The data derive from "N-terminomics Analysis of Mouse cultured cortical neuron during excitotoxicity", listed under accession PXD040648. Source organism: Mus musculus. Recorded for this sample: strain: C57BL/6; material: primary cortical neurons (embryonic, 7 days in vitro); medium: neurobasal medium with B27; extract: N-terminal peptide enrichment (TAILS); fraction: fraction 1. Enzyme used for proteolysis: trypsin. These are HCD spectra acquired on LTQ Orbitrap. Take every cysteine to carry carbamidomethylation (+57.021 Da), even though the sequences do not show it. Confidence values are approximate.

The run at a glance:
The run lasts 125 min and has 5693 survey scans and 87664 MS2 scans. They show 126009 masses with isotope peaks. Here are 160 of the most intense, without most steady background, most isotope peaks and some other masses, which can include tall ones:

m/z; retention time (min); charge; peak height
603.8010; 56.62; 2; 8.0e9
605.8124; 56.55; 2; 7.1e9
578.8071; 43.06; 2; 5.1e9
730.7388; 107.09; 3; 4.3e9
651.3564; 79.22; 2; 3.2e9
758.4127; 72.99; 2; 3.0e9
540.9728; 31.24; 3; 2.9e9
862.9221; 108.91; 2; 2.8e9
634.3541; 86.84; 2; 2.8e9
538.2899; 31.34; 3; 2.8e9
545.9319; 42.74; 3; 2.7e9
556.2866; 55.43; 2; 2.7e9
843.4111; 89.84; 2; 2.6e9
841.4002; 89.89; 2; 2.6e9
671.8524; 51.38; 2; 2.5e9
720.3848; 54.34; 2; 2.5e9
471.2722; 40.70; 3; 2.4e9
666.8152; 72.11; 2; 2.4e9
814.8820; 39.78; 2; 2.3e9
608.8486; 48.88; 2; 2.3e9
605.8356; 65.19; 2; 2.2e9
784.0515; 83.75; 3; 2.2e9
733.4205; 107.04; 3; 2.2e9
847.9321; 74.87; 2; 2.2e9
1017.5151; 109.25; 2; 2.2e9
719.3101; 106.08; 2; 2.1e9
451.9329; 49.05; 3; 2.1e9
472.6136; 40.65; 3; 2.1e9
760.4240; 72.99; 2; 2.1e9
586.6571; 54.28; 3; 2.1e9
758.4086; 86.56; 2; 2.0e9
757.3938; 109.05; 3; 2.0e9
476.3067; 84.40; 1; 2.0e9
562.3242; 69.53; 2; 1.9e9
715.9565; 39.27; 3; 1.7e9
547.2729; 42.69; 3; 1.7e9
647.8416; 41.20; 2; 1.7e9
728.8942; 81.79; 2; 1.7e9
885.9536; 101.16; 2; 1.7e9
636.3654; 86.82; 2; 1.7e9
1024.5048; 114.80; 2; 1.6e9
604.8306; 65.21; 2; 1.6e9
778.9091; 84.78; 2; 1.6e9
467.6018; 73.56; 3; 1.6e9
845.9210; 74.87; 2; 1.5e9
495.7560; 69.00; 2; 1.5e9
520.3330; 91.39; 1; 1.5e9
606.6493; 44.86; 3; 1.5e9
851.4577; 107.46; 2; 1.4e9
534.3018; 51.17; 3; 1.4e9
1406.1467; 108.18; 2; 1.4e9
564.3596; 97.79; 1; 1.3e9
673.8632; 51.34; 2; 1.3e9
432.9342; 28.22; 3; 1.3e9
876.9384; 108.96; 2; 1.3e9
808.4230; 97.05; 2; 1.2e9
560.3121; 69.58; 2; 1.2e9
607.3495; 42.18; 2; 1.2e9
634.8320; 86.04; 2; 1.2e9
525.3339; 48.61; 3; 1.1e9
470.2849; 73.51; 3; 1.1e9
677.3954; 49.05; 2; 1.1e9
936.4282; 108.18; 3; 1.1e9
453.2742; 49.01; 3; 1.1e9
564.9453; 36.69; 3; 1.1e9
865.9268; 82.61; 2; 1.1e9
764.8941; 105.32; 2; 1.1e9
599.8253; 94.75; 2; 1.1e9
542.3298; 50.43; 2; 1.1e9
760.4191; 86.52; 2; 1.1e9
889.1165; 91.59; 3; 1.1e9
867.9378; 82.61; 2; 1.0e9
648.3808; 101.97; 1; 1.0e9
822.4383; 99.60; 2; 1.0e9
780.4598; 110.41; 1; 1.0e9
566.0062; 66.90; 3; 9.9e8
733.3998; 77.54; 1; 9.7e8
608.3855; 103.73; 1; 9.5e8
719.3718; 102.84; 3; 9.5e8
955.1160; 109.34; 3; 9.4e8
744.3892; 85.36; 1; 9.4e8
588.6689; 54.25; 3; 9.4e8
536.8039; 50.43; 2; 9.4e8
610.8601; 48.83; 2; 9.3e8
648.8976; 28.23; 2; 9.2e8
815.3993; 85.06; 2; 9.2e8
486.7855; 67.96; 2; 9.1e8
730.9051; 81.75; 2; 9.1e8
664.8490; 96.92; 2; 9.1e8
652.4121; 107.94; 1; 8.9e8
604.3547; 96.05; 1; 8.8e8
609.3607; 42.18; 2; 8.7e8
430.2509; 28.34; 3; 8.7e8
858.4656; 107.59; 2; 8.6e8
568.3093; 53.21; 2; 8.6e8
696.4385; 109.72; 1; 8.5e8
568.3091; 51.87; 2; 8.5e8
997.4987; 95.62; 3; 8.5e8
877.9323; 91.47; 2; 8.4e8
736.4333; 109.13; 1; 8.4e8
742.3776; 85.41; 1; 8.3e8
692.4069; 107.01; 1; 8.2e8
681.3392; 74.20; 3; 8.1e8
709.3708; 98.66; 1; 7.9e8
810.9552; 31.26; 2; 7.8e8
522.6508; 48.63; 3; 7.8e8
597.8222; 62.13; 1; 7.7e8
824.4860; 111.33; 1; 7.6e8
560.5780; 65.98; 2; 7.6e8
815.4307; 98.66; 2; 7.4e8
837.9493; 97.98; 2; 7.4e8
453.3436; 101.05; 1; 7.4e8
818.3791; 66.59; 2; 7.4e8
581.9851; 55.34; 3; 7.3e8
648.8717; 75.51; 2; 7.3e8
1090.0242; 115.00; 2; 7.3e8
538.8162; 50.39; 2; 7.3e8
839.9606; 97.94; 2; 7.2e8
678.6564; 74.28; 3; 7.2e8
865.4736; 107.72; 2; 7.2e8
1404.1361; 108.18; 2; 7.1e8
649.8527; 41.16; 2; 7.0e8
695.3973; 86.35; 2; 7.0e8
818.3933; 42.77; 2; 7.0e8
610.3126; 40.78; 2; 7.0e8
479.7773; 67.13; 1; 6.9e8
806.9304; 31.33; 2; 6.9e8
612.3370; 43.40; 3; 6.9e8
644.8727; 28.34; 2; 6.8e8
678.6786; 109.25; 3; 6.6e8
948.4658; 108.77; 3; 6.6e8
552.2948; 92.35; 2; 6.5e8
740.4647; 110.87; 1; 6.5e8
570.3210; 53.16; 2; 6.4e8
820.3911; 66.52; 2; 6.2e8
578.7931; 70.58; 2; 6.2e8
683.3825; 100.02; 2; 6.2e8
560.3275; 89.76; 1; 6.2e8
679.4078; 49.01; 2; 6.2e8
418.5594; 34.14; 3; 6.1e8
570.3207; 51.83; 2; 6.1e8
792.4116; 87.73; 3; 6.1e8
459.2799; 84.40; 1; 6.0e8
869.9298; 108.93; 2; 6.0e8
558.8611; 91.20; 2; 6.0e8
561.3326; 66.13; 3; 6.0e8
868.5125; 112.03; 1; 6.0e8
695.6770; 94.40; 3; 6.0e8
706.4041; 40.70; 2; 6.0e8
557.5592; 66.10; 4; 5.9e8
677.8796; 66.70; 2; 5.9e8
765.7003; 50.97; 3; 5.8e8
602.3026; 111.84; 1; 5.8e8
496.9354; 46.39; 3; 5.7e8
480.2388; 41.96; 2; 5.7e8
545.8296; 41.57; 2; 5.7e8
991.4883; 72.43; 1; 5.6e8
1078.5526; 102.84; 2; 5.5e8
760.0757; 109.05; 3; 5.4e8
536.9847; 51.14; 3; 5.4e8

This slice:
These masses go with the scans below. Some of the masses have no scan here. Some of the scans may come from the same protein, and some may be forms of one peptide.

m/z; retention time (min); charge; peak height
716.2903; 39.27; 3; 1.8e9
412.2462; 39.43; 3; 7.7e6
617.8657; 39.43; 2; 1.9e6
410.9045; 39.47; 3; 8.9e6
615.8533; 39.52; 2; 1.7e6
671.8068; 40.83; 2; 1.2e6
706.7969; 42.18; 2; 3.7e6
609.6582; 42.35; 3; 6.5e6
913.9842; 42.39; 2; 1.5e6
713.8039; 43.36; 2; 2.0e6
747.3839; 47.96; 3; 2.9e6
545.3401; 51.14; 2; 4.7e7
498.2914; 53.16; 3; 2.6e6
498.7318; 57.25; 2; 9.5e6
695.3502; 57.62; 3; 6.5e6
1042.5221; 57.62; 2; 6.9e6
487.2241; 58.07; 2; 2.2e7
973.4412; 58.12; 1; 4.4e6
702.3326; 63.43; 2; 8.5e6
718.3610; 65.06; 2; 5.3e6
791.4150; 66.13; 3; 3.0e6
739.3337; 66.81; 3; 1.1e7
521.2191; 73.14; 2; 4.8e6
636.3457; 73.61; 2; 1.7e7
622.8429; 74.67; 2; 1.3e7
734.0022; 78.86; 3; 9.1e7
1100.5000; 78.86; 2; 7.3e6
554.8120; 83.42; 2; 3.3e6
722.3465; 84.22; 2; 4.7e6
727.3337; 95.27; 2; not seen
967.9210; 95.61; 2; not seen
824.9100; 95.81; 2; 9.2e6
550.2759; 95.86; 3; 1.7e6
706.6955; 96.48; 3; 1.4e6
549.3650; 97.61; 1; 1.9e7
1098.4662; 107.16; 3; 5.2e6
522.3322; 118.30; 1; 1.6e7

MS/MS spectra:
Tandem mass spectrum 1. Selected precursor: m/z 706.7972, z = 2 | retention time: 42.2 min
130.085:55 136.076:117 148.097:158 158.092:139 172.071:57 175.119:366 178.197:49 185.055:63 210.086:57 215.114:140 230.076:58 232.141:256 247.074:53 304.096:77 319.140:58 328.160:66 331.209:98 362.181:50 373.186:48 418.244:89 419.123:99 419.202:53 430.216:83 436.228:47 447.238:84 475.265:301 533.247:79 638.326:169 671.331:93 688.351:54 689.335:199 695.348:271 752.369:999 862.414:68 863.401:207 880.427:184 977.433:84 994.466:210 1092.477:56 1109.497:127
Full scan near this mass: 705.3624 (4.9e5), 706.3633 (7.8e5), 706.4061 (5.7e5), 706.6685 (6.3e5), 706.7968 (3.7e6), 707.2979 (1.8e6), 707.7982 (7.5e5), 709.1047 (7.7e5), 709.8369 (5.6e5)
Suggested sequence: DGMDNQGGYGSVGR
Est. probability: 99%
Close rivals: none in contention
From: Heterogeneous nuclear ribonucleoprotein H3 (Hnrnph3, D3Z3N4)
Peak assignments:
136.076,imm(Y)
158.092,y1-NH3
175.119,y1
215.114,y2-NH3
230.076,int. DN
232.141,y2
247.074,int. MD
304.096,b3
331.209,y3
418.244,y4
419.123,b4
475.265,y5
638.326,y6
695.348,y7
752.369,y8
862.414,y9-H2O
863.401,y9-NH3
880.427,y9
994.466,y10
1092.477,y11-NH3
1109.497,y11

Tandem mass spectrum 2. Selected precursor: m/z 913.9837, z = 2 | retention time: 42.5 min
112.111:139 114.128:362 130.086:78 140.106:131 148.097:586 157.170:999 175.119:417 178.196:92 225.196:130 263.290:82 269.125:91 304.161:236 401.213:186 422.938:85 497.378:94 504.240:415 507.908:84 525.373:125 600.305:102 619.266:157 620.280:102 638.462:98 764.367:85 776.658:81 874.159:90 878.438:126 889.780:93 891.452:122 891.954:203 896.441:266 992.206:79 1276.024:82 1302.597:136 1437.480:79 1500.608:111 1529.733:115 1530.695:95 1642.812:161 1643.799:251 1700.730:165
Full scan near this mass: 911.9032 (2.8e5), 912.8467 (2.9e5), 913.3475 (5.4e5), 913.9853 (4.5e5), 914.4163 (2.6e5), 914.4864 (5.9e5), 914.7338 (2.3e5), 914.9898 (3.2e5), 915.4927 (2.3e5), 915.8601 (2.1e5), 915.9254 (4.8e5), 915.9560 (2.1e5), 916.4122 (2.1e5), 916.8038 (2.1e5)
Suggested sequence: [Dimethyl]-K[Dimethyl]IQVLQQQADDAEER
Est. probability: 90%
Close rivals: none in contention
From: a variant or close relative of Tropomyosin 1, alpha (Tpm1, E9Q455)
Peak assignments:
157.170,a1
175.119,y1
304.161,y2
497.378,a4
504.240,y4
525.373,b4
619.266,y5
638.462,b5
1302.597,y11
1529.733,y13
1642.812,y14

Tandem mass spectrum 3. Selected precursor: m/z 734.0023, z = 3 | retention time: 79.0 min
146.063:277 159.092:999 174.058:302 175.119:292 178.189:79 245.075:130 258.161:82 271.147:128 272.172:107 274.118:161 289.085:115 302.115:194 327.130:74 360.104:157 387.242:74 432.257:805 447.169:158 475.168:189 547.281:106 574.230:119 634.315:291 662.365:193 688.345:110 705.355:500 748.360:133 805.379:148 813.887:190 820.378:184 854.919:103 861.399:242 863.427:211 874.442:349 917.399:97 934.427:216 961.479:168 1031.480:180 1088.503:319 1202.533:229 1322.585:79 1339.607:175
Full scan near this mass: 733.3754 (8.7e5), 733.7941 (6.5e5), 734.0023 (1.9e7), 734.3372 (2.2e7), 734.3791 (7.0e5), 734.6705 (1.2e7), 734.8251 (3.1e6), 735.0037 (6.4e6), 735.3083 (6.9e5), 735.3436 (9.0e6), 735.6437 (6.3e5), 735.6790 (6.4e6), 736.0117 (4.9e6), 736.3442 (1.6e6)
Suggested sequence: MDWVMK[Butyryl]HNGPNDASDGTVR
Est. probability: 85%
Close rivals: none of these (prob. 15%)
From: Heterogeneous nuclear ribonucleoprotein H3 (Hnrnph3, D3Z3N4)
Peak assignments:
159.092,imm(W)
175.119,y1
274.118,int. DW-CO
302.115,int. DW
327.130,int. PND
432.257,y4
547.281,y5
634.315,y6
705.355,y7
820.378,y8
861.399,b6
917.399,y9-NH3
934.427,y9
1031.480,y10
1088.503,y11
1202.533,y12
1322.585,y13-NH3
1339.607,y13

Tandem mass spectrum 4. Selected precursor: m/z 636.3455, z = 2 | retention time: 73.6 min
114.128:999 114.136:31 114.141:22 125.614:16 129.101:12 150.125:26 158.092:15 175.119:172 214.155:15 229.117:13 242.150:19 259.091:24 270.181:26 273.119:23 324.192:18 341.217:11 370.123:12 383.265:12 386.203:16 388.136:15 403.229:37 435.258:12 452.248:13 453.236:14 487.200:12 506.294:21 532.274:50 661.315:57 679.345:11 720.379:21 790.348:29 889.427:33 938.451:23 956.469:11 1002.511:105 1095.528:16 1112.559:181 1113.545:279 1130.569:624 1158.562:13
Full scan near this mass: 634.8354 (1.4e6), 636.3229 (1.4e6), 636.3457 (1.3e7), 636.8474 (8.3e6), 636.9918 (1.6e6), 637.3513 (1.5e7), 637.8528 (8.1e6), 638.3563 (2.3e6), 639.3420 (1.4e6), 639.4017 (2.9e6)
Suggested sequence: [Dimethyl]-IQLVEEELDR
Est. probability: 90%
Close rivals: none in contention
From: Tropomyosin 1, alpha (Tpm1, E9Q455) (or a close relative)
Peak assignments:
114.128,a1
158.092,y1-NH3
175.119,y1
214.155,int. QL-CO
229.117,int. VE
242.150,int. QL
259.091,int. EE
270.181,b2
273.119,y2-NH3
341.217,int. QLV
370.123,int. EEE-H2O
383.265,b3
386.203,y3-NH3
388.136,int. EEE
403.229,y3
487.200,int. VEEE
532.274,y4
661.315,y5
889.427,y7
1002.511,y8
1112.559,y9-H2O
1113.545,y9-NH3
1130.569,y9

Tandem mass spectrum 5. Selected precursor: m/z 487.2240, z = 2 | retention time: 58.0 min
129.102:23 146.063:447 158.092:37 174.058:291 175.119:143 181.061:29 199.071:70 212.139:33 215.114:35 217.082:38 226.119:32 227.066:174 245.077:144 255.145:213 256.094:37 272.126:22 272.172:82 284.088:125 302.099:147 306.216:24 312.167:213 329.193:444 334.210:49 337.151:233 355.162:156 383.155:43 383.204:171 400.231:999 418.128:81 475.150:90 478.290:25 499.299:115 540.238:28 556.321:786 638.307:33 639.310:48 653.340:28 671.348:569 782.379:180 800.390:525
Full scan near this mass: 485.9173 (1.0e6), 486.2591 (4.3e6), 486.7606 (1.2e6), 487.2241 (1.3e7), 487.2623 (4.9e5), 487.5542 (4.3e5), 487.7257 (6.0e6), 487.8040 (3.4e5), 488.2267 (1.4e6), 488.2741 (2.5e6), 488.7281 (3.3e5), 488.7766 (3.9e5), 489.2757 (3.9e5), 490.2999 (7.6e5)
Suggested sequence: [Acetyl]-MEDGVAGPR
Est. probability: 99%
Close rivals: none in contention
From: Calcipressin-1 (Rcan1, Q9JHG6)
Peak assignments:
146.063,a1
158.092,y1-NH3
174.058,b1
175.119,y1
217.082,int. ED-CO
226.119,int. AGP
227.066,int. ED-H2O
245.077,int. ED
255.145,y2-NH3
272.126,int. DGV
272.172,y2
284.088,int. EDG-H2O
302.099,int. EDG
312.167,y3-NH3
329.193,y3
383.204,y4-NH3
400.231,y4
418.128,b3
475.150,b4
499.299,y5
556.321,y6
653.340,y7-H2O
671.348,y7
782.379,y8-H2O
800.390,y8

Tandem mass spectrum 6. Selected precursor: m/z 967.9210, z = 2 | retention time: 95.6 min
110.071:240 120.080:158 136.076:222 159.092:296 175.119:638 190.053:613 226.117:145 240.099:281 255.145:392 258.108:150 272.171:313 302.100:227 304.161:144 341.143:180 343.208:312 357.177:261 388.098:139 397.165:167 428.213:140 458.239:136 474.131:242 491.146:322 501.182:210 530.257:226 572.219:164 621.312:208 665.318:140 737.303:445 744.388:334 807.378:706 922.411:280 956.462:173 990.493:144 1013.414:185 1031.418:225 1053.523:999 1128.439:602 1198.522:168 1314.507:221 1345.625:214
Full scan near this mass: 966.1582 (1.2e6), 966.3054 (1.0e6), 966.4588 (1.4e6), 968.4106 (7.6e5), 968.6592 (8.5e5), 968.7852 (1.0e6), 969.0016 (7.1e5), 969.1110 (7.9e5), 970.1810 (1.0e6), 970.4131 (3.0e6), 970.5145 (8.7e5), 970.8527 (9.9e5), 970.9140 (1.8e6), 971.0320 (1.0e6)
Suggested sequence: [Acetyl]-M[Oxidation]EDGVYEPPDLTPEER
Est. probability: 99%
Close rivals: none in contention
From: Cytohesin-2 (Cyth2, P63034)
Peak assignments:
136.076,imm(Y)
175.119,y1
190.053,b1
302.100,int. EDG
304.161,y2
491.146,b4
530.257,y4
744.388,y6
956.462,y8
1053.523,y9
1345.625,y11

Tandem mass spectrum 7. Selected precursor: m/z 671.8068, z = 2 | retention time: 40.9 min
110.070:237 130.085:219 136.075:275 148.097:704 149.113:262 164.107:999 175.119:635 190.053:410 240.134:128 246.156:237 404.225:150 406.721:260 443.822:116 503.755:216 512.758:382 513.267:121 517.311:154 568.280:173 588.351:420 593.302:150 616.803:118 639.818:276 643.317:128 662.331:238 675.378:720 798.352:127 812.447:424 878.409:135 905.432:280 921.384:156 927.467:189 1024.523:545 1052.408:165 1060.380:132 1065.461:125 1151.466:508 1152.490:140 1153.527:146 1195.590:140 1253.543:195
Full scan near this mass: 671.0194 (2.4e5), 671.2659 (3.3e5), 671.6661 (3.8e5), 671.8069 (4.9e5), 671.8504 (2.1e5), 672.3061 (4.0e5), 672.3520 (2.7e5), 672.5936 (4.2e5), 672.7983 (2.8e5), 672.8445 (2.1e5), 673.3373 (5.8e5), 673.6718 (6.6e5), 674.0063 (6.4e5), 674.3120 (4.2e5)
Suggested sequence: [Acetyl]-M[Oxidation]EPDHSALSAAR
Est. probability: 99%
Close rivals: none in contention
From: Isoform 3 of Teneurin-4 (Tenm4, Q3UHK6-3)
Peak assignments:
110.070,imm(H)
175.119,y1
190.053,b1
246.156,y2
404.225,y4
406.721,y8²⁺
503.755,y10-H2O²⁺
512.758,y10²⁺
517.311,y5
568.280,y11-H2O²⁺
588.351,y6
675.378,y7
812.447,y8
921.384,b8-H2O
927.467,y9
1024.523,y10

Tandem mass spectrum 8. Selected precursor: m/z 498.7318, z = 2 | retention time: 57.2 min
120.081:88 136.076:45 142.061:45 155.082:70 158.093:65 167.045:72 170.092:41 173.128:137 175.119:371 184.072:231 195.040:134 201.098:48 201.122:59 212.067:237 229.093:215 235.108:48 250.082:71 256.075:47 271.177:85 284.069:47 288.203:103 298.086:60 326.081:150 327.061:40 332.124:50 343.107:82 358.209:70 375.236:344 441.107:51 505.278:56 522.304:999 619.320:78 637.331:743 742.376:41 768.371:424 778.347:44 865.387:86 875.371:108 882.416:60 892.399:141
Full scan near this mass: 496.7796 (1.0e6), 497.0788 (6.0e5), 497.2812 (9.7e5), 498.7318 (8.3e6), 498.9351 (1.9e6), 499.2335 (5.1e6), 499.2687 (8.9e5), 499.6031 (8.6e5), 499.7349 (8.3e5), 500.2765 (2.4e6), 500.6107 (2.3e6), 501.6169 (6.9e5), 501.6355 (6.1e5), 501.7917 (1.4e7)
Suggested sequence: NNMDFSIR
Est. probability: 99%
Close rivals: none in contention
From: Tyrosine-protein phosphatase non-receptor type substrate 1 (Sirpa, P97797)
Peak assignments:
120.081,imm(F)
158.093,y1-NH3
173.128,int. SI-CO
175.119,y1
201.098,a2
201.122,int. SI
212.067,b2-NH3
229.093,b2
235.108,int. FS
271.177,y2-NH3
288.203,y2
343.107,b3-NH3
358.209,y3-NH3
375.236,y3
505.278,y4-NH3
522.304,y4
619.320,y5-H2O
637.331,y5
768.371,y6
865.387,y7-NH3
882.416,y7

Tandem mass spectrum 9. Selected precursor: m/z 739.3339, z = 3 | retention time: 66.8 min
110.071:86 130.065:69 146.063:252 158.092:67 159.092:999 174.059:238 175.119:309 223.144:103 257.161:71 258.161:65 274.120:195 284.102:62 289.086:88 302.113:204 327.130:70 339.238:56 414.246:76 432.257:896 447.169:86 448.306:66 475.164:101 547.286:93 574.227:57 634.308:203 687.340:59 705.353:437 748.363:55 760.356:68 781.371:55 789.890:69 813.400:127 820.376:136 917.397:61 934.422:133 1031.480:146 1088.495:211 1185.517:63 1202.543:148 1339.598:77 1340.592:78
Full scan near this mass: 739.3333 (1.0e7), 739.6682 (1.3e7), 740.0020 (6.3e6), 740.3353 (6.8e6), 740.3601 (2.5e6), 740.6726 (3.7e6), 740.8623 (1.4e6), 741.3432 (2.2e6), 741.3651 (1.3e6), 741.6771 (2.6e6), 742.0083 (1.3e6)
Relative to scan 3, this peptide measures about 15.99 Da heavier. The peaks in common include that scan's y5, y7, y8, y9, y10, y11, y12 and y13.
Suggested sequence: MDWVM[Oxidation]K[Butyryl]HNGPNDASDGTVR
Est. probability: 60%
Close rivals: M[Oxidation]DWVMK[Butyryl]HNGPNDASDGTVR (prob. 25%)
Too few site-determining ions to place the modification firmly.
From: Heterogeneous nuclear ribonucleoprotein H3 (Hnrnph3, D3Z3N4)
Peak assignments under the best match:
110.071,imm(H)
158.092,y1-NH3
159.092,imm(W)
175.119,y1
257.161,y2-NH3
274.120,int. DW-CO
302.113,int. DW
327.130,int. PND
414.246,y4-H2O
432.257,y4
547.286,y5
687.340,y7-H2O
705.353,y7
813.400,b6-CH4SO
820.376,y8
917.397,y9-NH3
934.422,y9
1031.480,y10
1088.495,y11
1185.517,b9
1202.543,y12
1339.598,y13
1340.592,y13 iso1

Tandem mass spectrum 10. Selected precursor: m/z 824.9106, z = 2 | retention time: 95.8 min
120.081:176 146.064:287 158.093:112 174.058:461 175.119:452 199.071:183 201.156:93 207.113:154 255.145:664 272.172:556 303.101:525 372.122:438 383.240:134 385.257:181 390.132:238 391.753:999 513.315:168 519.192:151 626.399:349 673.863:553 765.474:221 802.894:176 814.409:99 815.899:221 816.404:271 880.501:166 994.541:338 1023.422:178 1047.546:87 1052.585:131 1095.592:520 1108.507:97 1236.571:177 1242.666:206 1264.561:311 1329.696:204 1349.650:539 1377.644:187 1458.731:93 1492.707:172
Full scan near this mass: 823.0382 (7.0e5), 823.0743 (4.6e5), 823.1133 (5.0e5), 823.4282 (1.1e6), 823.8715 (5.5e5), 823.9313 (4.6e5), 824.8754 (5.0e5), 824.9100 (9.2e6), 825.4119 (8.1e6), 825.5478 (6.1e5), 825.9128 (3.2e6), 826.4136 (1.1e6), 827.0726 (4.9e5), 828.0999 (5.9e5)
Suggested sequence: [Acetyl]-MESFTNDRLQLPR
Est. probability: 99%
Close rivals: none in contention
From: Leucyl-cystinyl aminopeptidase (Lnpep, Q8C129)
Peak assignments:
120.081,imm(F)
146.064,a1
158.093,y1-NH3
174.058,b1
175.119,y1
255.145,y2-NH3
272.172,y2
303.101,b2
372.122,b3-H2O
383.240,y6-NH3²⁺
385.257,y3
390.132,b3
391.753,y6²⁺
513.315,y4
519.192,b4-H2O
626.399,y5
673.863,y11²⁺
765.474,y6-NH3
815.899,prec-H2O²⁺
816.404,prec-NH3²⁺
880.501,y7-NH3
994.541,y8-NH3
1023.422,b8
1095.592,y9-NH3
1236.571,a10
1242.666,y10-NH3
1264.561,b10
1329.696,y11-NH3
1349.650,a11
1377.644,b11
1458.731,y12-NH3

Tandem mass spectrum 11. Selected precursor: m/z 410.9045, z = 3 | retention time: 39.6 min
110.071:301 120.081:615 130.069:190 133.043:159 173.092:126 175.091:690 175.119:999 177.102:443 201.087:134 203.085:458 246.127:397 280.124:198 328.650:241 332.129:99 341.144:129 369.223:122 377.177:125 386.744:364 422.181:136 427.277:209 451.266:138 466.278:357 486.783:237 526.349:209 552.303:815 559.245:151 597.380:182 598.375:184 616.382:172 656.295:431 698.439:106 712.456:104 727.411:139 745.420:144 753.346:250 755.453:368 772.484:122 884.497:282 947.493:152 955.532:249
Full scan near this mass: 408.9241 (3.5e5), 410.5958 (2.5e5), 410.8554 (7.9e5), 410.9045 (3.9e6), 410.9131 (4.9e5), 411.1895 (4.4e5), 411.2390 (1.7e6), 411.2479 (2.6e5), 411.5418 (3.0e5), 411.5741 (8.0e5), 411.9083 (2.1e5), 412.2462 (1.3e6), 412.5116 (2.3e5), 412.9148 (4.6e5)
Suggested sequence: [Dimethyl]-VMAEGTAVLRR
Est. probability: 90%
Close rivals: none in contention
From: MOB-like protein phocein (Mob4, Q6PEB6)
Peak assignments:
175.119,y1
332.129,int. MAE
386.744,y7²⁺
427.277,y3-NH3
451.266,y8²⁺
486.783,y9²⁺
526.349,y4-NH3
552.303,y10²⁺
597.380,y5-NH3
755.453,y7-NH3
772.484,y7
884.497,y8-NH3
955.532,y9-NH3

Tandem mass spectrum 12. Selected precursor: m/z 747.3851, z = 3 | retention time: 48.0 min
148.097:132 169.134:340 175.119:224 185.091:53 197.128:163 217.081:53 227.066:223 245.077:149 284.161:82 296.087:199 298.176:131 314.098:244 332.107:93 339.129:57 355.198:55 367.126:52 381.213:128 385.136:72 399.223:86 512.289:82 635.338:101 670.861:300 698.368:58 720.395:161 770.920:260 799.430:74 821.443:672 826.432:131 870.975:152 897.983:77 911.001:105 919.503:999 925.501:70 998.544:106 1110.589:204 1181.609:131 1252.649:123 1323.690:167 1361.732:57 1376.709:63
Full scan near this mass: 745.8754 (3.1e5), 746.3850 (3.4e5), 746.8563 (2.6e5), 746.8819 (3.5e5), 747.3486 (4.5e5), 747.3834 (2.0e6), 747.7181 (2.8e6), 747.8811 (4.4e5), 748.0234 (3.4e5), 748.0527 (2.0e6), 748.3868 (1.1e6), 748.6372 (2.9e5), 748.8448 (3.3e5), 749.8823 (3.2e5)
Suggested sequence: EDSAPVTTVAAAGQVQQQQRR
Est. probability: 99%
Close rivals: none in contention
From: Protein phosphatase 1 regulatory subunit 14C (Ppp1r14c, Q8R4S0)
Peak assignments:
169.134,int. PV-CO
175.119,y1
197.128,int. PV
217.081,a2
227.066,b2-H2O
245.077,b2
298.176,int. PVT
314.098,b3-H2O
332.107,b3
355.198,int. SAPV
385.136,b4-H2O
399.223,int. PVTT
635.338,y11²⁺
670.861,y12²⁺
698.368,y5-NH3
720.395,y13²⁺
770.920,y14²⁺
821.443,y15²⁺
826.432,y6-NH3
870.975,y16²⁺
919.503,y17²⁺
925.501,y7-NH3
998.544,y19²⁺
1110.589,y9-NH3
1181.609,y10-NH3
1252.649,y11-NH3
1323.690,y12-NH3

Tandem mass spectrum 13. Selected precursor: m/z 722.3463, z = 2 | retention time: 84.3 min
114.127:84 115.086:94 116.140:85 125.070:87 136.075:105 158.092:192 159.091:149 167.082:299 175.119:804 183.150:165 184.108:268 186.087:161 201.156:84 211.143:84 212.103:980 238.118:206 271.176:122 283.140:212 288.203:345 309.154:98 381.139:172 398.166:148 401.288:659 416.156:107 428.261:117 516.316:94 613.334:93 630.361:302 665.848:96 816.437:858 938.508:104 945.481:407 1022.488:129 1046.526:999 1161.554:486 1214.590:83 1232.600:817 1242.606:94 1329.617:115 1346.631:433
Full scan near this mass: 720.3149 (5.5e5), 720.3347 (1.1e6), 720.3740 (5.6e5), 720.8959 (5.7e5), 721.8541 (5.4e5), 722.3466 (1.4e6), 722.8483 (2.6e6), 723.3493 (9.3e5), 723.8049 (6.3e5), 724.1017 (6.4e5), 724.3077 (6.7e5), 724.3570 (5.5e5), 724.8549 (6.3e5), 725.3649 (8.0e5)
Suggested sequence: PNADTEWNDILR
Est. probability: 99%
Close rivals: none in contention
From: Phosducin-like protein 3 (Pdcl3, Q8BVF2)
Peak assignments:
158.092,y1-NH3
159.091,imm(W)
175.119,y1
184.108,a2
186.087,int. NA
212.103,b2
271.176,y2-NH3
283.140,b3
288.203,y2
381.139,b4-NH3
398.166,b4
401.288,y3
416.156,int. WND
516.316,y4
613.334,y5-NH3
630.361,y5
816.437,y6
945.481,y7
1046.526,y8
1161.554,y9
1214.590,y10-H2O
1232.600,y10
1329.617,y11-NH3
1346.631,y11

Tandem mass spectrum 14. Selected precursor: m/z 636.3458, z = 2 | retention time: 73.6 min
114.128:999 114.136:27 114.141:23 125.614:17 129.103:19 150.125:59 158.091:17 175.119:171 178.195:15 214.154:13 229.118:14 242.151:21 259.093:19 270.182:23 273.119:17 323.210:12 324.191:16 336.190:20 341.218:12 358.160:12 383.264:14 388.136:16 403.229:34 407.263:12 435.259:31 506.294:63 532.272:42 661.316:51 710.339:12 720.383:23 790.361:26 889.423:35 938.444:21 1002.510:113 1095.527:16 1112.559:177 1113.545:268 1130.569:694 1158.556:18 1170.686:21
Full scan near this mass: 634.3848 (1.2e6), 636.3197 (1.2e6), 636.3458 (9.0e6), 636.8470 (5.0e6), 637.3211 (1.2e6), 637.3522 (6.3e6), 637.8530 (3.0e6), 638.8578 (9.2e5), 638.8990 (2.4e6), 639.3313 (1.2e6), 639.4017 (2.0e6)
Same precursor as scan 4 and at about the same time. Shared peaks include scan 4's b3, y1, y3, y4, y5, y7, y8 and y9.
Suggested sequence: [Dimethyl]-IQLVEEELDR
Est. probability: 90%
Close rivals: none in contention
From: Tropomyosin 1, alpha (Tpm1, E9Q455) (or a close relative)
Peak assignments:
114.128,a1
158.091,y1-NH3
175.119,y1
214.154,int. QL-CO
229.118,int. VE
242.151,int. QL
259.093,int. EE
270.182,b2
273.119,y2-NH3
341.218,int. QLV
358.160,int. VEE
383.264,b3
388.136,int. EEE
403.229,y3
532.272,y4
661.316,y5
790.361,y6
889.423,y7
1002.510,y8
1112.559,y9-H2O
1113.545,y9-NH3
1130.569,y9

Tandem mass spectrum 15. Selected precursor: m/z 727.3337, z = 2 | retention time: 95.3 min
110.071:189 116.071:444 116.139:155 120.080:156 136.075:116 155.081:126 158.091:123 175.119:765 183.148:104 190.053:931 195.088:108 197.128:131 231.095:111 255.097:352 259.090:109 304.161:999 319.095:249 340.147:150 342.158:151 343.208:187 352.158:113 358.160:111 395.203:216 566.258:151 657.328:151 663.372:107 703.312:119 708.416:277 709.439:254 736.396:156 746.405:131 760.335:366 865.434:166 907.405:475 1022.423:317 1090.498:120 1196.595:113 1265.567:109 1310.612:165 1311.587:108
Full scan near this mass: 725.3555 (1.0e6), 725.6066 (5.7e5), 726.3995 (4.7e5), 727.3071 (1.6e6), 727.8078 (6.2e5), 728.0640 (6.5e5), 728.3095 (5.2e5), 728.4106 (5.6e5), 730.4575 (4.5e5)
Suggested sequence: [Dimethyl]-DDGSWEVIEGYR
Est. probability: 90%
Close rivals: none in contention
From: Glutamate dehydrogenase 1, mitochondrial (Glud1, P26443)
Peak assignments:
116.071,a1
136.075,imm(Y)
158.091,y1-NH3
175.119,y1
231.095,a2
259.090,b2
395.203,y3
736.396,y6
865.434,y7
1310.612,y11

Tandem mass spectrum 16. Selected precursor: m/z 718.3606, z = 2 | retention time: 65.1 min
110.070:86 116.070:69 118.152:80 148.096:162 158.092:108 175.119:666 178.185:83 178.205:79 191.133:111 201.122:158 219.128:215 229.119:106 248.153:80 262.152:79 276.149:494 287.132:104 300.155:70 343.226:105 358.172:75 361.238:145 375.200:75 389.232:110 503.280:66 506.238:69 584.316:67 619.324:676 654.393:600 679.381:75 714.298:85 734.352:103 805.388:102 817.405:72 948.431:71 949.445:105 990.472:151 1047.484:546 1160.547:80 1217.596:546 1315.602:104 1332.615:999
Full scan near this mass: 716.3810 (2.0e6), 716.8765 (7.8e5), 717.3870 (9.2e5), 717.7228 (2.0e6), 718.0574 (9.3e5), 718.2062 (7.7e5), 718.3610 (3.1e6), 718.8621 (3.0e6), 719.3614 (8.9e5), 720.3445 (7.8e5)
Suggested sequence: [Dimethyl:2H(4)]-ADGLGGQADLMAER
Est. probability: 90%
Close rivals: none in contention
From: Synaptic vesicle glycoprotein 2B (Sv2b, Q8BG39)
Peak assignments:
158.092,y1-NH3
175.119,y1
191.133,a2
201.122,int. DL-CO
219.128,b2
229.119,int. DL
248.153,a3
276.149,b3
287.132,y2-NH3
300.155,int. ADL
358.172,y3-NH3
361.238,a4
375.200,y3
389.232,b4
503.280,b6
506.238,y4
619.324,y5
734.352,y6
805.388,y7
817.405,b9
990.472,y9
1047.484,y10
1217.596,y12
1315.602,y13-NH3
1332.615,y13

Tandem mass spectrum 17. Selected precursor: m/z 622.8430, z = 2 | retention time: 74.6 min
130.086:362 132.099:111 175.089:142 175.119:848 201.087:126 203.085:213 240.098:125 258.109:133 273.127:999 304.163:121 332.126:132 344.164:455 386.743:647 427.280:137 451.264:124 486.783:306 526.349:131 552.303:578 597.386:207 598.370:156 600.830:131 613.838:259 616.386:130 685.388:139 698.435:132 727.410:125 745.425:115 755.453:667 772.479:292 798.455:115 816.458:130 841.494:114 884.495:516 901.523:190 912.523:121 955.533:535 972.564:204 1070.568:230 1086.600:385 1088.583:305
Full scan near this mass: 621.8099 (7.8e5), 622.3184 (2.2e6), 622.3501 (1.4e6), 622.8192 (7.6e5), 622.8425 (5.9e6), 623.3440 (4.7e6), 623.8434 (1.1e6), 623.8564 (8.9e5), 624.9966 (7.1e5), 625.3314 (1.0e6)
Relative to scan 11, this peptide measures about 13.98 Da heavier. Recurring here: that scan's y1, y7, y7²⁺, y8²⁺, y9²⁺ and y10²⁺.
Suggested sequence: [Acetyl]-VMAEGTAVLRR
Est. probability: 99%
Close rivals: none in contention
From: MOB-like protein phocein (Mob4, Q6PEB6)
Peak assignments:
175.089,int. MA-CO
175.119,y1
201.087,int. AE
203.085,int. MA
240.098,int. AEG-H2O
258.109,int. AEG
273.127,b2
332.126,int. MAE
344.164,b3
386.743,y7²⁺
427.280,y3-NH3
451.264,y8²⁺
486.783,y9²⁺
526.349,y4-NH3
552.303,y10²⁺
597.386,y5-NH3
613.838,prec-H2O²⁺
698.435,y6-NH3
755.453,y7-NH3
772.479,y7
884.495,y8-NH3
901.523,y8
955.533,y9-NH3
972.564,y9
1070.568,b10

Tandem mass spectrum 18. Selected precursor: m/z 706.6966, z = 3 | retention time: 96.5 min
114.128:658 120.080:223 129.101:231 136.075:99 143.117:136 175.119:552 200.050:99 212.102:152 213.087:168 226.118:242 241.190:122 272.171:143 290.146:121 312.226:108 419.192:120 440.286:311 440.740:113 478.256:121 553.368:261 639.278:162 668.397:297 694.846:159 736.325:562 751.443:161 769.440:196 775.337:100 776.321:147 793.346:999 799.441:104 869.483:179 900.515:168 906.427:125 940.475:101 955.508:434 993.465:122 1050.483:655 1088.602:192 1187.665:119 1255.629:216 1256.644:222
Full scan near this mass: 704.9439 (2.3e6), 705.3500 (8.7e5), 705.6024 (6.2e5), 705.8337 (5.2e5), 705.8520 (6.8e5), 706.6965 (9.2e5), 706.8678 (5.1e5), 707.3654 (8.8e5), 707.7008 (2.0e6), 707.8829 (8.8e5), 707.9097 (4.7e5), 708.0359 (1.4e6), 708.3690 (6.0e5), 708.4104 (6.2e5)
Suggested sequence: [Dimethyl]-LVAQLDTEGIGSLGPGYEDR
Est. probability: 90%
Close rivals: none in contention
From: Immunoglobulin superfamily member 8 (Igsf8, Q8R366)
Peak assignments:
114.128,a1
136.075,imm(Y)
175.119,y1
212.102,int. GPG
241.190,b2
290.146,y2
312.226,b3
419.192,y3
440.286,b4
553.368,b5
639.278,y5
668.397,b6
736.325,y6
751.443,b7-H2O
769.440,b7
775.337,y7-H2O
776.321,y7-NH3
793.346,y7
906.427,y8
955.508,b9
993.465,y9
1050.483,y10

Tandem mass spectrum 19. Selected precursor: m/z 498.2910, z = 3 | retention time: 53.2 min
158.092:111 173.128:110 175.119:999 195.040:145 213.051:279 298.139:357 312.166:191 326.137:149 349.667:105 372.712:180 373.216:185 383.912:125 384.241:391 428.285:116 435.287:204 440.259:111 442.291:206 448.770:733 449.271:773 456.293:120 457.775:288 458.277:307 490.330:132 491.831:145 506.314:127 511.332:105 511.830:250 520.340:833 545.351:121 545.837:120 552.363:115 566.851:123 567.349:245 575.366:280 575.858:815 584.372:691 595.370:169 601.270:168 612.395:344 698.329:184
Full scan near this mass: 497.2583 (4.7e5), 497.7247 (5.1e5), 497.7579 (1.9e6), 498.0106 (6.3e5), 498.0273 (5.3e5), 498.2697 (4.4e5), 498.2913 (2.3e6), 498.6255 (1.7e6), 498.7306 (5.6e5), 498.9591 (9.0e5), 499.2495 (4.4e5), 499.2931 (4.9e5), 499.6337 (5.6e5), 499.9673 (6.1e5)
Suggested sequence: none found

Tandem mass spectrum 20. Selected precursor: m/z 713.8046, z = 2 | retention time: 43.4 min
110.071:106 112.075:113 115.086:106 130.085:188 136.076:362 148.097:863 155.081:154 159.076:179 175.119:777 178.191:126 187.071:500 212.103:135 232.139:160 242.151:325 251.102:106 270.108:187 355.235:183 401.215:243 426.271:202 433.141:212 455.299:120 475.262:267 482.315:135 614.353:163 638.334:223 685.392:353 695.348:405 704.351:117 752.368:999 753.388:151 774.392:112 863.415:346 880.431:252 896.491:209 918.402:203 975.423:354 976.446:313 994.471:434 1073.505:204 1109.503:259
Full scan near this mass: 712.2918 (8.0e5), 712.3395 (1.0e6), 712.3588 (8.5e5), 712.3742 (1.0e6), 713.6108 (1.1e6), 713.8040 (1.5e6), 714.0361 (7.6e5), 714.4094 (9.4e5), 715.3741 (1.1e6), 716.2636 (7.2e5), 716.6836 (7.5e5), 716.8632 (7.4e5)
Suggested sequence: not identified

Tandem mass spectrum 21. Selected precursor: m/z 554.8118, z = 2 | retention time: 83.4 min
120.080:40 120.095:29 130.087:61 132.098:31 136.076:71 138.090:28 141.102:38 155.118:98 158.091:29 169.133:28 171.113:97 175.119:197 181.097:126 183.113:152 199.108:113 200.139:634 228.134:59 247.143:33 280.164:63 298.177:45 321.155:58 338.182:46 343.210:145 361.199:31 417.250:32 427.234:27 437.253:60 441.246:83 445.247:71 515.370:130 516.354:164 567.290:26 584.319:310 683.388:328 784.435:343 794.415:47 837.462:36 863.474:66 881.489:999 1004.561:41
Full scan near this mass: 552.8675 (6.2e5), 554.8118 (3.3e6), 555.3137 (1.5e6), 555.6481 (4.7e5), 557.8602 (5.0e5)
Suggested sequence: NLPTVFVYR
Est. probability: 99%
Close rivals: none in contention
From: Phosducin-like protein 3 (Pdcl3, Q8BVF2)
Peak assignments:
120.080,imm(F)
136.076,imm(Y)
158.091,y1-NH3
171.113,int. PT-CO
175.119,y1
181.097,int. PT-H2O
199.108,int. PT
200.139,a2
228.134,b2
247.143,int. VF
280.164,int. PTV-H2O
298.177,int. PTV
321.155,y2-NH3
338.182,y2
437.253,y3
441.246,y7²⁺
445.247,int. PTVF
567.290,y4-NH3
584.319,y4
683.388,y5
784.435,y6
863.474,y7-H2O
881.489,y7

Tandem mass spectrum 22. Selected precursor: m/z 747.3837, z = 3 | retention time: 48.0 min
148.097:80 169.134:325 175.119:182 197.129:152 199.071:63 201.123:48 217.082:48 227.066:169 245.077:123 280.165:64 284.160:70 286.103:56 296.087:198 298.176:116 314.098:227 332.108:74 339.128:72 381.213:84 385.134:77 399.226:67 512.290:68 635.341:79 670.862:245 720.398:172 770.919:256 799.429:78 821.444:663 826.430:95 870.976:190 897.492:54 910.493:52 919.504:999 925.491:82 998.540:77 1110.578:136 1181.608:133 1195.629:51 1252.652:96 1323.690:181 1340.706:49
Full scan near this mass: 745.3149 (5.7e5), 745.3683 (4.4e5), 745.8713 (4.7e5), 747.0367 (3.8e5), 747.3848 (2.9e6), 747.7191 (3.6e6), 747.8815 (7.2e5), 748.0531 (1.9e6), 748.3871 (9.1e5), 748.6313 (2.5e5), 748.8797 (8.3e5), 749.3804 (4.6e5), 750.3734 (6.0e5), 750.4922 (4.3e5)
The same precursor as scan 12 and at about the same time. Recurring here: scan 12's y11²⁺, y12²⁺, y13²⁺, y14²⁺, y15²⁺, y16²⁺, y17²⁺ and y19²⁺.
Suggested sequence: EDSAPVTTVAAAGQVQQQQRR
Est. probability: 99%
Close rivals: none in contention
From: Protein phosphatase 1 regulatory subunit 14C (Ppp1r14c, Q8R4S0)
Peak assignments:
169.134,int. PV-CO
175.119,y1
197.129,int. PV
201.123,int. VT
217.082,a2
227.066,b2-H2O
245.077,b2
280.165,int. PVT-H2O
298.176,int. PVT
314.098,b3-H2O
332.108,b3
385.134,b4-H2O
399.226,int. PVTT
635.341,y11²⁺
670.862,y12²⁺
720.398,y13²⁺
770.919,y14²⁺
821.444,y15²⁺
826.430,y6-NH3
870.976,y16²⁺
910.493,y17-H2O²⁺
919.504,y17²⁺
925.491,y7-NH3
998.540,y19²⁺
1110.578,y9-NH3
1181.608,y10-NH3
1252.652,y11-NH3
1323.690,y12-NH3
1340.706,y12

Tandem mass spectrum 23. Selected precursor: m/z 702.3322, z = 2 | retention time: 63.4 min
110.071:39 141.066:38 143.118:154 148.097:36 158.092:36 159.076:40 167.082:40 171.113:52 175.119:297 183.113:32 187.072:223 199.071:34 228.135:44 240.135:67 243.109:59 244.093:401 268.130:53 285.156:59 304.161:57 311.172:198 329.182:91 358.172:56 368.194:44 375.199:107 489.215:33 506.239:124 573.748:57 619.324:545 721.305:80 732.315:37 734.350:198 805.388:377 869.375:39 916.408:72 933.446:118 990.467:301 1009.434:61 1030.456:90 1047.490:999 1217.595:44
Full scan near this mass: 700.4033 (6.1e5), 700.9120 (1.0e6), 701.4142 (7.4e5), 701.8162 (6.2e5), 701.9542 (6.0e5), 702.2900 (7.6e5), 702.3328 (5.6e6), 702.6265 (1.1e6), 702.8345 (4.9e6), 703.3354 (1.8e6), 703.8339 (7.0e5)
Against scan 16, the neutral mass is about 32.06 Da lighter. Shared peaks include scan 16's y3, y4, y5, y6, y7, y9, y10 and y12. Shifted by that mass: scan 16's b2 to 187.072, b3 to 244.093.
Suggested sequence: ADGLGGQADLMAER
Est. probability: 99%
Close rivals: none in contention
From: Synaptic vesicle glycoprotein 2B (Sv2b, Q8BG39)
Peak assignments:
143.118,int. GL-CO
158.092,y1-NH3
159.076,a2
171.113,int. GL
175.119,y1
187.072,b2
228.135,int. GLG
243.109,int. GGQ
244.093,b3
285.156,int. GLGG
304.161,y2
358.172,y3-NH3
375.199,y3
489.215,y4-NH3
506.239,y4
619.324,y5
734.350,y6
805.388,y7
933.446,y8
990.467,y9
1030.456,y10-NH3
1047.490,y10
1217.595,y12

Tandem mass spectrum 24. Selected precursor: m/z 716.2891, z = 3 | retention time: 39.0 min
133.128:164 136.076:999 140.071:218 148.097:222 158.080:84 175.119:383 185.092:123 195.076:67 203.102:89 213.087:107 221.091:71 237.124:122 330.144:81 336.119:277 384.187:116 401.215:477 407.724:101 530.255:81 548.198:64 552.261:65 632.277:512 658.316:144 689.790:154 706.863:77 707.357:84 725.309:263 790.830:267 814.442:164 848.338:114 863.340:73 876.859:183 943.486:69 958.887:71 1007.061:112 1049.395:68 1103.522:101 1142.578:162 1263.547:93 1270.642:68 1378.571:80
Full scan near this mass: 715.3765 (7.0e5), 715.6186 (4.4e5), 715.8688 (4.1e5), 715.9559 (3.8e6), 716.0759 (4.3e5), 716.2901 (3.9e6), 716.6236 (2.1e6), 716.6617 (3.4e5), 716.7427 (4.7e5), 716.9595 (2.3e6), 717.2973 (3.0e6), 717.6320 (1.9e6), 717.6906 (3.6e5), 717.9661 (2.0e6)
Suggested sequence: no reliable match

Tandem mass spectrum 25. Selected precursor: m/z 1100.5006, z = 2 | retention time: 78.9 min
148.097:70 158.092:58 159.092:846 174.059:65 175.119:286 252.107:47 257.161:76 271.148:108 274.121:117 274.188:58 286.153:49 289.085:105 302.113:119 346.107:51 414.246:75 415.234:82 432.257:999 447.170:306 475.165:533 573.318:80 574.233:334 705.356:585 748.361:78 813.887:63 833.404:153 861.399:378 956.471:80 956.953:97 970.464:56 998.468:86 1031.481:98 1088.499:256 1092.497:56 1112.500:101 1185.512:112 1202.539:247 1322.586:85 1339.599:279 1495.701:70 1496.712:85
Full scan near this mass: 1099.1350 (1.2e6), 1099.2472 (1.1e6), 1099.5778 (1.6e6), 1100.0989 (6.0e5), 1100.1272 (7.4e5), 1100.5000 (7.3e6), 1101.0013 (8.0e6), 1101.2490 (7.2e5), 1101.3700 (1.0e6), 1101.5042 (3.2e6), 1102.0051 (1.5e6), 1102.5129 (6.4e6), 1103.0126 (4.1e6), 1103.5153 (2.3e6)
Suggested sequence: MDWVMK[Butyryl]HNGPNDASDGTVR
Est. probability: 40%
Close rivals: none of these (prob. 60%)
From: Heterogeneous nuclear ribonucleoprotein H3 (Hnrnph3, D3Z3N4), if the peptide is right
Peak assignments:
158.092,y1-NH3
159.092,imm(W)
175.119,y1
252.107,int. HN
257.161,y2-NH3
274.121,int. DW-CO
274.188,y2
286.153,int. WV
302.113,int. DW
414.246,y4-H2O
415.234,y4-NH3
432.257,y4
705.356,y7
833.404,a6
861.399,b6
970.464,a7
998.468,b7
1031.481,y10
1088.499,y11
1112.500,b8
1185.512,y12-NH3
1202.539,y12
1322.586,y13-NH3
1339.599,y13

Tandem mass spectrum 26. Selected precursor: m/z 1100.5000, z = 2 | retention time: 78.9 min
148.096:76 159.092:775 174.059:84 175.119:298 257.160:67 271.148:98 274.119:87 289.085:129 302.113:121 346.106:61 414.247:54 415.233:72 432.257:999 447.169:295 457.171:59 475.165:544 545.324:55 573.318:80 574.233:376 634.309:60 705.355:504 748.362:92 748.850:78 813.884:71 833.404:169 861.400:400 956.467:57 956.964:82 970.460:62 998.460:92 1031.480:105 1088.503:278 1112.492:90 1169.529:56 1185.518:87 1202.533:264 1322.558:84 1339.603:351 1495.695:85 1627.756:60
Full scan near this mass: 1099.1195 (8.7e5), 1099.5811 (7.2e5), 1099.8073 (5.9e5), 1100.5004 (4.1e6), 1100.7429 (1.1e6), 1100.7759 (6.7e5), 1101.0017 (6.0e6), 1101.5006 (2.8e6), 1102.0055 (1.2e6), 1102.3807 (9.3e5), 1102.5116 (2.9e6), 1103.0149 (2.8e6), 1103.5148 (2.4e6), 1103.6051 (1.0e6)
Suggested sequence: MDWVMK[Butyryl]HNGPNDASDGTVR
Est. probability: 40%
Close rivals: none of these (prob. 60%)
From: Heterogeneous nuclear ribonucleoprotein H3 (Hnrnph3, D3Z3N4), if the peptide is right
Peak assignments:
159.092,imm(W)
175.119,y1
257.160,y2-NH3
274.119,int. DW-CO
302.113,int. DW
414.247,y4-H2O
415.233,y4-NH3
432.257,y4
634.309,y6
705.355,y7
833.404,a6
861.400,b6
970.460,a7
998.460,b7
1031.480,y10
1088.503,y11
1112.492,b8
1169.529,b9
1185.518,y12-NH3
1202.533,y12
1322.558,y13-NH3
1339.603,y13

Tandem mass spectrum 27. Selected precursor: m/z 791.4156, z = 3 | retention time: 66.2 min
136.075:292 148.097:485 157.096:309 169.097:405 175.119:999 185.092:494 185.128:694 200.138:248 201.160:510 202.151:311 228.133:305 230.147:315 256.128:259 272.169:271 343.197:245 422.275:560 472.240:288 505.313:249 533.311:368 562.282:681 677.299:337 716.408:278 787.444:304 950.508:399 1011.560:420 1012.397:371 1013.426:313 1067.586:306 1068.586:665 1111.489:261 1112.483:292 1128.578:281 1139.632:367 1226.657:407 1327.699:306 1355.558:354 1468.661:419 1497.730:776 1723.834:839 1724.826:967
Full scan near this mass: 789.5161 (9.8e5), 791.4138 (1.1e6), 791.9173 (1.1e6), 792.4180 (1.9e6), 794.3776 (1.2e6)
Suggested sequence: [Dimethyl]-AQPAPK[Dimethyl]PEPSFSEYASVQVQR
Est. probability: 40%
Close rivals: none of these (prob. 60%)
From: Tyrosine-protein phosphatase non-receptor type substrate 1 (Sirpa, P97797), if the peptide is right
Peak assignments:
136.075,imm(Y)
175.119,y1
200.138,a2
228.133,b2
422.275,int. PAPK[Dimethyl]
716.408,y6
787.444,y7
950.508,y8
1128.578,y20-NH3²⁺
1497.730,y13
1723.834,y15
1724.826,y15 iso1

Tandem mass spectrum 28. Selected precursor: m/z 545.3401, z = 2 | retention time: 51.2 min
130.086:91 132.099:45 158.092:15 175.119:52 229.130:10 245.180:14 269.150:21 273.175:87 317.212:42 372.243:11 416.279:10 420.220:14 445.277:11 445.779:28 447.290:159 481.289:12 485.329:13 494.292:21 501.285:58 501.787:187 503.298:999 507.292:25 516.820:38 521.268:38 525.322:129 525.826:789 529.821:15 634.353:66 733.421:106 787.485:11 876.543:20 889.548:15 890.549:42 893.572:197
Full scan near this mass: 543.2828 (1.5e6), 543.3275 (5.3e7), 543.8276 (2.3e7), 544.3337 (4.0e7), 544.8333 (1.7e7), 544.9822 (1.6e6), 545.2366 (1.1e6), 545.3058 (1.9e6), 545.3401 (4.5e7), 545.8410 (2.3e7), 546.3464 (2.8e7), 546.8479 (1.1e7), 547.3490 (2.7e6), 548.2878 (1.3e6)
Suggested sequence: unassigned

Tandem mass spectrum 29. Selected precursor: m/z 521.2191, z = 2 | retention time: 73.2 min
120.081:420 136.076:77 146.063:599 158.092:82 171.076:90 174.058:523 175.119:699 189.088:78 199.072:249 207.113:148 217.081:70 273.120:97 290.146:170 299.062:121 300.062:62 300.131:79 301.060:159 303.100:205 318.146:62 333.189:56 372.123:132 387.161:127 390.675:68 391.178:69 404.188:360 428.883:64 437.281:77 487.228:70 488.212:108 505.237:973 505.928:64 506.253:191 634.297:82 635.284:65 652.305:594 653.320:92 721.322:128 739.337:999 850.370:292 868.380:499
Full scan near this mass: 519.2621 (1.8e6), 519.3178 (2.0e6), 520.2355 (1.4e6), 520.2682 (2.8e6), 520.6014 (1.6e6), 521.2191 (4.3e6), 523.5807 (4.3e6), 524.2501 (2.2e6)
Against scan 10, the neutral mass is about 607.38 Da lighter. Shared peaks include that scan's b1, b2 and y1.
Suggested sequence: [Acetyl]-MESFTNDR
Est. probability: 99%
Close rivals: none in contention
From: Leucyl-cystinyl aminopeptidase (Lnpep, Q8C129)
Peak assignments:
120.081,imm(F)
146.063,a1
158.092,y1-NH3
174.058,b1
175.119,y1
189.088,int. ES-CO
199.072,int. ES-H2O
217.081,int. ES
273.120,y2-NH3
290.146,y2
303.100,b2
318.146,y5-NH3²⁺
372.123,b3-H2O
387.161,y3-NH3
404.188,y3
487.228,y4-H2O
488.212,y4-NH3
505.237,y4
634.297,y5-H2O
635.284,y5-NH3
652.305,y5
721.322,y6-H2O
739.337,y6
850.370,y7-H2O
868.380,y7

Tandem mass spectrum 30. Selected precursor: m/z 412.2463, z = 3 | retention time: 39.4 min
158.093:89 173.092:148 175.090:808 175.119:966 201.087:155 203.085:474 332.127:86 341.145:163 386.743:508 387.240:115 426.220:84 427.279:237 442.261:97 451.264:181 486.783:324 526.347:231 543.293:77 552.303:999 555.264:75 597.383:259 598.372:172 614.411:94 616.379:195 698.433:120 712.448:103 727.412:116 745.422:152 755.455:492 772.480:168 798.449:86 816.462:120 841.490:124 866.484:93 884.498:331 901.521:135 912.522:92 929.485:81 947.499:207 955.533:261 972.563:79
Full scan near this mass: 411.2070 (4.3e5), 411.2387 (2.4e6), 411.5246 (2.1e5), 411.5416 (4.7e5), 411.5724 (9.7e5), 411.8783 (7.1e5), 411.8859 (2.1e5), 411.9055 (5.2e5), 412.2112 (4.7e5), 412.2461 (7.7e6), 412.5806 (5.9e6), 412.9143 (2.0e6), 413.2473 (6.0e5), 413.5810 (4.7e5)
Against scan 11, this peptide measures about 4.03 Da heavier. Recurring here: that scan's y1, y7, y7²⁺, y8²⁺, y9²⁺ and y10²⁺.
Suggested sequence: [Dimethyl:2H(4)]-VMAEGTAVLRR
Est. probability: 90%
Close rivals: none in contention
From: MOB-like protein phocein (Mob4, Q6PEB6)
Peak assignments:
158.093,y1-NH3
173.092,int. TA
175.090,int. MA-CO
175.119,y1
201.087,int. AE
203.085,int. MA
332.127,int. MAE
386.743,y7²⁺
427.279,y3-NH3
442.261,y8-H2O²⁺
451.264,y8²⁺
486.783,y9²⁺
526.347,y4-NH3
543.293,y10-H2O²⁺
552.303,y10²⁺
597.383,y5-NH3
614.411,y5
698.433,y6-NH3
755.455,y7-NH3
772.480,y7
884.498,y8-NH3
901.521,y8
955.533,y9-NH3
972.563,y9

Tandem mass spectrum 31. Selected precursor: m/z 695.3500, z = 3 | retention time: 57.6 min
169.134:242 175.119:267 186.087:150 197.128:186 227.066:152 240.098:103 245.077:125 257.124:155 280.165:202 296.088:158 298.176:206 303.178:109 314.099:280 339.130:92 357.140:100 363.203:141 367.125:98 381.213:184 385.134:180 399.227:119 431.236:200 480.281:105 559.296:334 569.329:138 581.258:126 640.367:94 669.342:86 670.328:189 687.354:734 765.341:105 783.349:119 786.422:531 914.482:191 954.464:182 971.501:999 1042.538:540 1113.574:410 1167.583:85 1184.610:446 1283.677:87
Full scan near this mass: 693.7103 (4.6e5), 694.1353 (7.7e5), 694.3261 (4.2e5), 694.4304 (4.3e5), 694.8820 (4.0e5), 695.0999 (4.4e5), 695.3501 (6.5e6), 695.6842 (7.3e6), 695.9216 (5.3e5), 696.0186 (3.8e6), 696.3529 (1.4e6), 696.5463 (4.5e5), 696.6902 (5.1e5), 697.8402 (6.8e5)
Relative to scan 22, this peptide measures about 156.10 Da lighter. Recurring here: scan 22's b2 and y1. Shifted by that mass: that scan's y12 to 1184.610 (y11 here).
Suggested sequence: EDSAPVTTVAAAGQVQQQQR
Est. probability: 99%
Close rivals: none in contention
From: Protein phosphatase 1 regulatory subunit 14C (Ppp1r14c, Q8R4S0)
Peak assignments:
169.134,int. PV-CO
175.119,y1
186.087,int. GQ
197.128,int. PV
227.066,b2-H2O
245.077,b2
257.124,int. QQ
280.165,int. PVT-H2O
298.176,int. PVT
303.178,y2
314.099,b3-H2O
385.134,b4-H2O
399.227,int. PVTT
431.236,y3
559.296,y4
569.329,int. PVTTVA
581.258,b6-H2O
670.328,y5-NH3
687.354,y5
783.349,b8-H2O
786.422,y6
914.482,y7
971.501,y8
1042.538,y9
1113.574,y10
1167.583,y11-NH3
1184.610,y11
1283.677,y12

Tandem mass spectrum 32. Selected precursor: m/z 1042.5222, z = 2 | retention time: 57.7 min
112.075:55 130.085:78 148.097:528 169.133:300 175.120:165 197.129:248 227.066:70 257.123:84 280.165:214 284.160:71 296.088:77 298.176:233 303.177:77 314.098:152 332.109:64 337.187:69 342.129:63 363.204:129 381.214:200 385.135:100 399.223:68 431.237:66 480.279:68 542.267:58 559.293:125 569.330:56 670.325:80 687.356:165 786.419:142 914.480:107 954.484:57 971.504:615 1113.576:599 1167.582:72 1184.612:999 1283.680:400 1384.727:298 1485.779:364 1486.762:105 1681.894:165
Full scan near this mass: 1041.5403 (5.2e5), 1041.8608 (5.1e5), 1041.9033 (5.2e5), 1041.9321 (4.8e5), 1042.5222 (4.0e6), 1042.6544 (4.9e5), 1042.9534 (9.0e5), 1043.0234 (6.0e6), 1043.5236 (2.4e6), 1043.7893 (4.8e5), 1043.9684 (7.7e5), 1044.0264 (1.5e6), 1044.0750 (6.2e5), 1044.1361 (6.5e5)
Same neutral mass as scan 31, at another charge and at about the same time. Shared peaks include that scan's y4, y5, y6, y7, y8, y10, y11 and y12.
Suggested sequence: EDSAPVTTVAAAGQVQQQQR
Est. probability: 99%
Close rivals: none in contention
From: Protein phosphatase 1 regulatory subunit 14C (Ppp1r14c, Q8R4S0)
Peak assignments:
169.133,int. PV-CO
175.120,y1
197.129,int. PV
227.066,b2-H2O
257.123,int. QQ
280.165,int. PVT-H2O
298.176,int. PVT
303.177,y2
314.098,b3-H2O
332.109,b3
385.135,b4-H2O
399.223,int. PVTT
431.237,y3
542.267,y4-NH3
559.293,y4
569.330,int. PVTTVA
670.325,y5-NH3
687.356,y5
786.419,y6
914.480,y7
954.484,y8-NH3
971.504,y8
1113.576,y10
1167.582,y11-NH3
1184.612,y11
1283.680,y12
1384.727,y13
1485.779,y14
1681.894,y16

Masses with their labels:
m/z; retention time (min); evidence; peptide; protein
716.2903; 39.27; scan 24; unassigned; -
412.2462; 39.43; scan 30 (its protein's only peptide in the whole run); [Dimethyl:2H(4)]-VMAEGTAVLRR; Mob4 (rests on one peptide)
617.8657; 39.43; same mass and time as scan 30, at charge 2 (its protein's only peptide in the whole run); [Dimethyl:2H(4)]-VMAEGTAVLRR; Mob4 (rests on one peptide)
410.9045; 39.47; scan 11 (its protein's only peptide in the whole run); [Dimethyl]-VMAEGTAVLRR; Mob4 (rests on one peptide)
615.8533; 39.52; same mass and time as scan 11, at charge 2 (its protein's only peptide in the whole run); [Dimethyl]-VMAEGTAVLRR; Mob4 (rests on one peptide)
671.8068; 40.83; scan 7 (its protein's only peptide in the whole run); [Acetyl]-M[Oxidation]EPDHSALSAAR; Tenm4 (rests on one peptide)
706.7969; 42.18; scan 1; DGMDNQGGYGSVGR; Hnrnph3
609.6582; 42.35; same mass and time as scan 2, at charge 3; [Dimethyl]-K[Dimethyl]IQVLQQQADDAEER; a variant or close relative of Tpm1
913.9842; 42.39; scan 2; [Dimethyl]-K[Dimethyl]IQVLQQQADDAEER; a variant or close relative of Tpm1
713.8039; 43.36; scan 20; unassigned; -
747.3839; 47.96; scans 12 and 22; EDSAPVTTVAAAGQVQQQQRR; Ppp1r14c
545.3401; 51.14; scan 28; unassigned; -
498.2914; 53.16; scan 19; unassigned; -
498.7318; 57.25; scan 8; NNMDFSIR; Sirpa
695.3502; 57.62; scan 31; EDSAPVTTVAAAGQVQQQQR; Ppp1r14c
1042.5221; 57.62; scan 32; EDSAPVTTVAAAGQVQQQQR; Ppp1r14c
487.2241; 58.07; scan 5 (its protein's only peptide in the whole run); [Acetyl]-MEDGVAGPR; Rcan1 (rests on one peptide)
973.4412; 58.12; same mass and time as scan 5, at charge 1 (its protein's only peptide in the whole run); [Acetyl]-MEDGVAGPR; Rcan1 (rests on one peptide)
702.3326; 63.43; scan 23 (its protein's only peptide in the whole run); ADGLGGQADLMAER; Sv2b (rests on one peptide)
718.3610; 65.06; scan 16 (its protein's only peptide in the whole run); [Dimethyl:2H(4)]-ADGLGGQADLMAER; Sv2b (rests on one peptide)
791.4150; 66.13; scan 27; [Dimethyl]-AQPAPK[Dimethyl]PEPSFSEYASVQVQR (only a guess); Sirpa, if the peptide is right
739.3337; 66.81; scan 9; MDWVM[Oxidation]K[Butyryl]HNGPNDASDGTVR (site uncertain); Hnrnph3
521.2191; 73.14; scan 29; [Acetyl]-MESFTNDR; Lnpep
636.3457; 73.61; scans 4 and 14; [Dimethyl]-IQLVEEELDR; Tpm1 (or a close relative)
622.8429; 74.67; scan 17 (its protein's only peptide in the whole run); [Acetyl]-VMAEGTAVLRR; Mob4 (rests on one peptide)
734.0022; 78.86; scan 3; MDWVMK[Butyryl]HNGPNDASDGTVR; Hnrnph3
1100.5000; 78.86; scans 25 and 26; MDWVMK[Butyryl]HNGPNDASDGTVR (only a guess); Hnrnph3, if the peptide is right
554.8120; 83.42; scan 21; NLPTVFVYR; Pdcl3
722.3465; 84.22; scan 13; PNADTEWNDILR; Pdcl3
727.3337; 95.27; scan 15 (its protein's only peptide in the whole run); [Dimethyl]-DDGSWEVIEGYR; Glud1 (rests on one peptide)
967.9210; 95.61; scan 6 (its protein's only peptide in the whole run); [Acetyl]-M[Oxidation]EDGVYEPPDLTPEER; Cyth2 (rests on one peptide)
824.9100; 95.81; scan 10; [Acetyl]-MESFTNDRLQLPR; Lnpep
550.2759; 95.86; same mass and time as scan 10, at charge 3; [Acetyl]-MESFTNDRLQLPR; Lnpep
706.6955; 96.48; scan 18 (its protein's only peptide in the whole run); [Dimethyl]-LVAQLDTEGIGSLGPGYEDR; Igsf8 (rests on one peptide)
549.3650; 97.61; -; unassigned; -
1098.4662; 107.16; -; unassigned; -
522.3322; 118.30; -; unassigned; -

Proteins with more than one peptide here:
- Scans 1, 3 and 9: 2 peptides of Heterogeneous nuclear ribonucleoprotein H3 (Hnrnph3, D3Z3N4). These scans cover residues 1-19 and 288-301 of its 346 residues. Scans 25 and 26 may belong here too.
- Scans 2, 4 and 14: 2 peptides of Tropomyosin 1, alpha (Tpm1, E9Q455) or of its close relatives.
- Scans 10 and 29: 2 peptides of Leucyl-cystinyl aminopeptidase (Lnpep, Q8C129). These scans cover residues 1-13 of its 1025 residues.
- Scans 12, 22, 31 and 32: 2 peptides of Protein phosphatase 1 regulatory subunit 14C (Ppp1r14c, Q8R4S0). These scans cover residues 45-65 of its 164 residues.
- Scans 13 and 21: 2 peptides of Phosducin-like protein 3 (Pdcl3, Q8BVF2). These scans cover residues 4-15 and 163-171 of its 240 residues.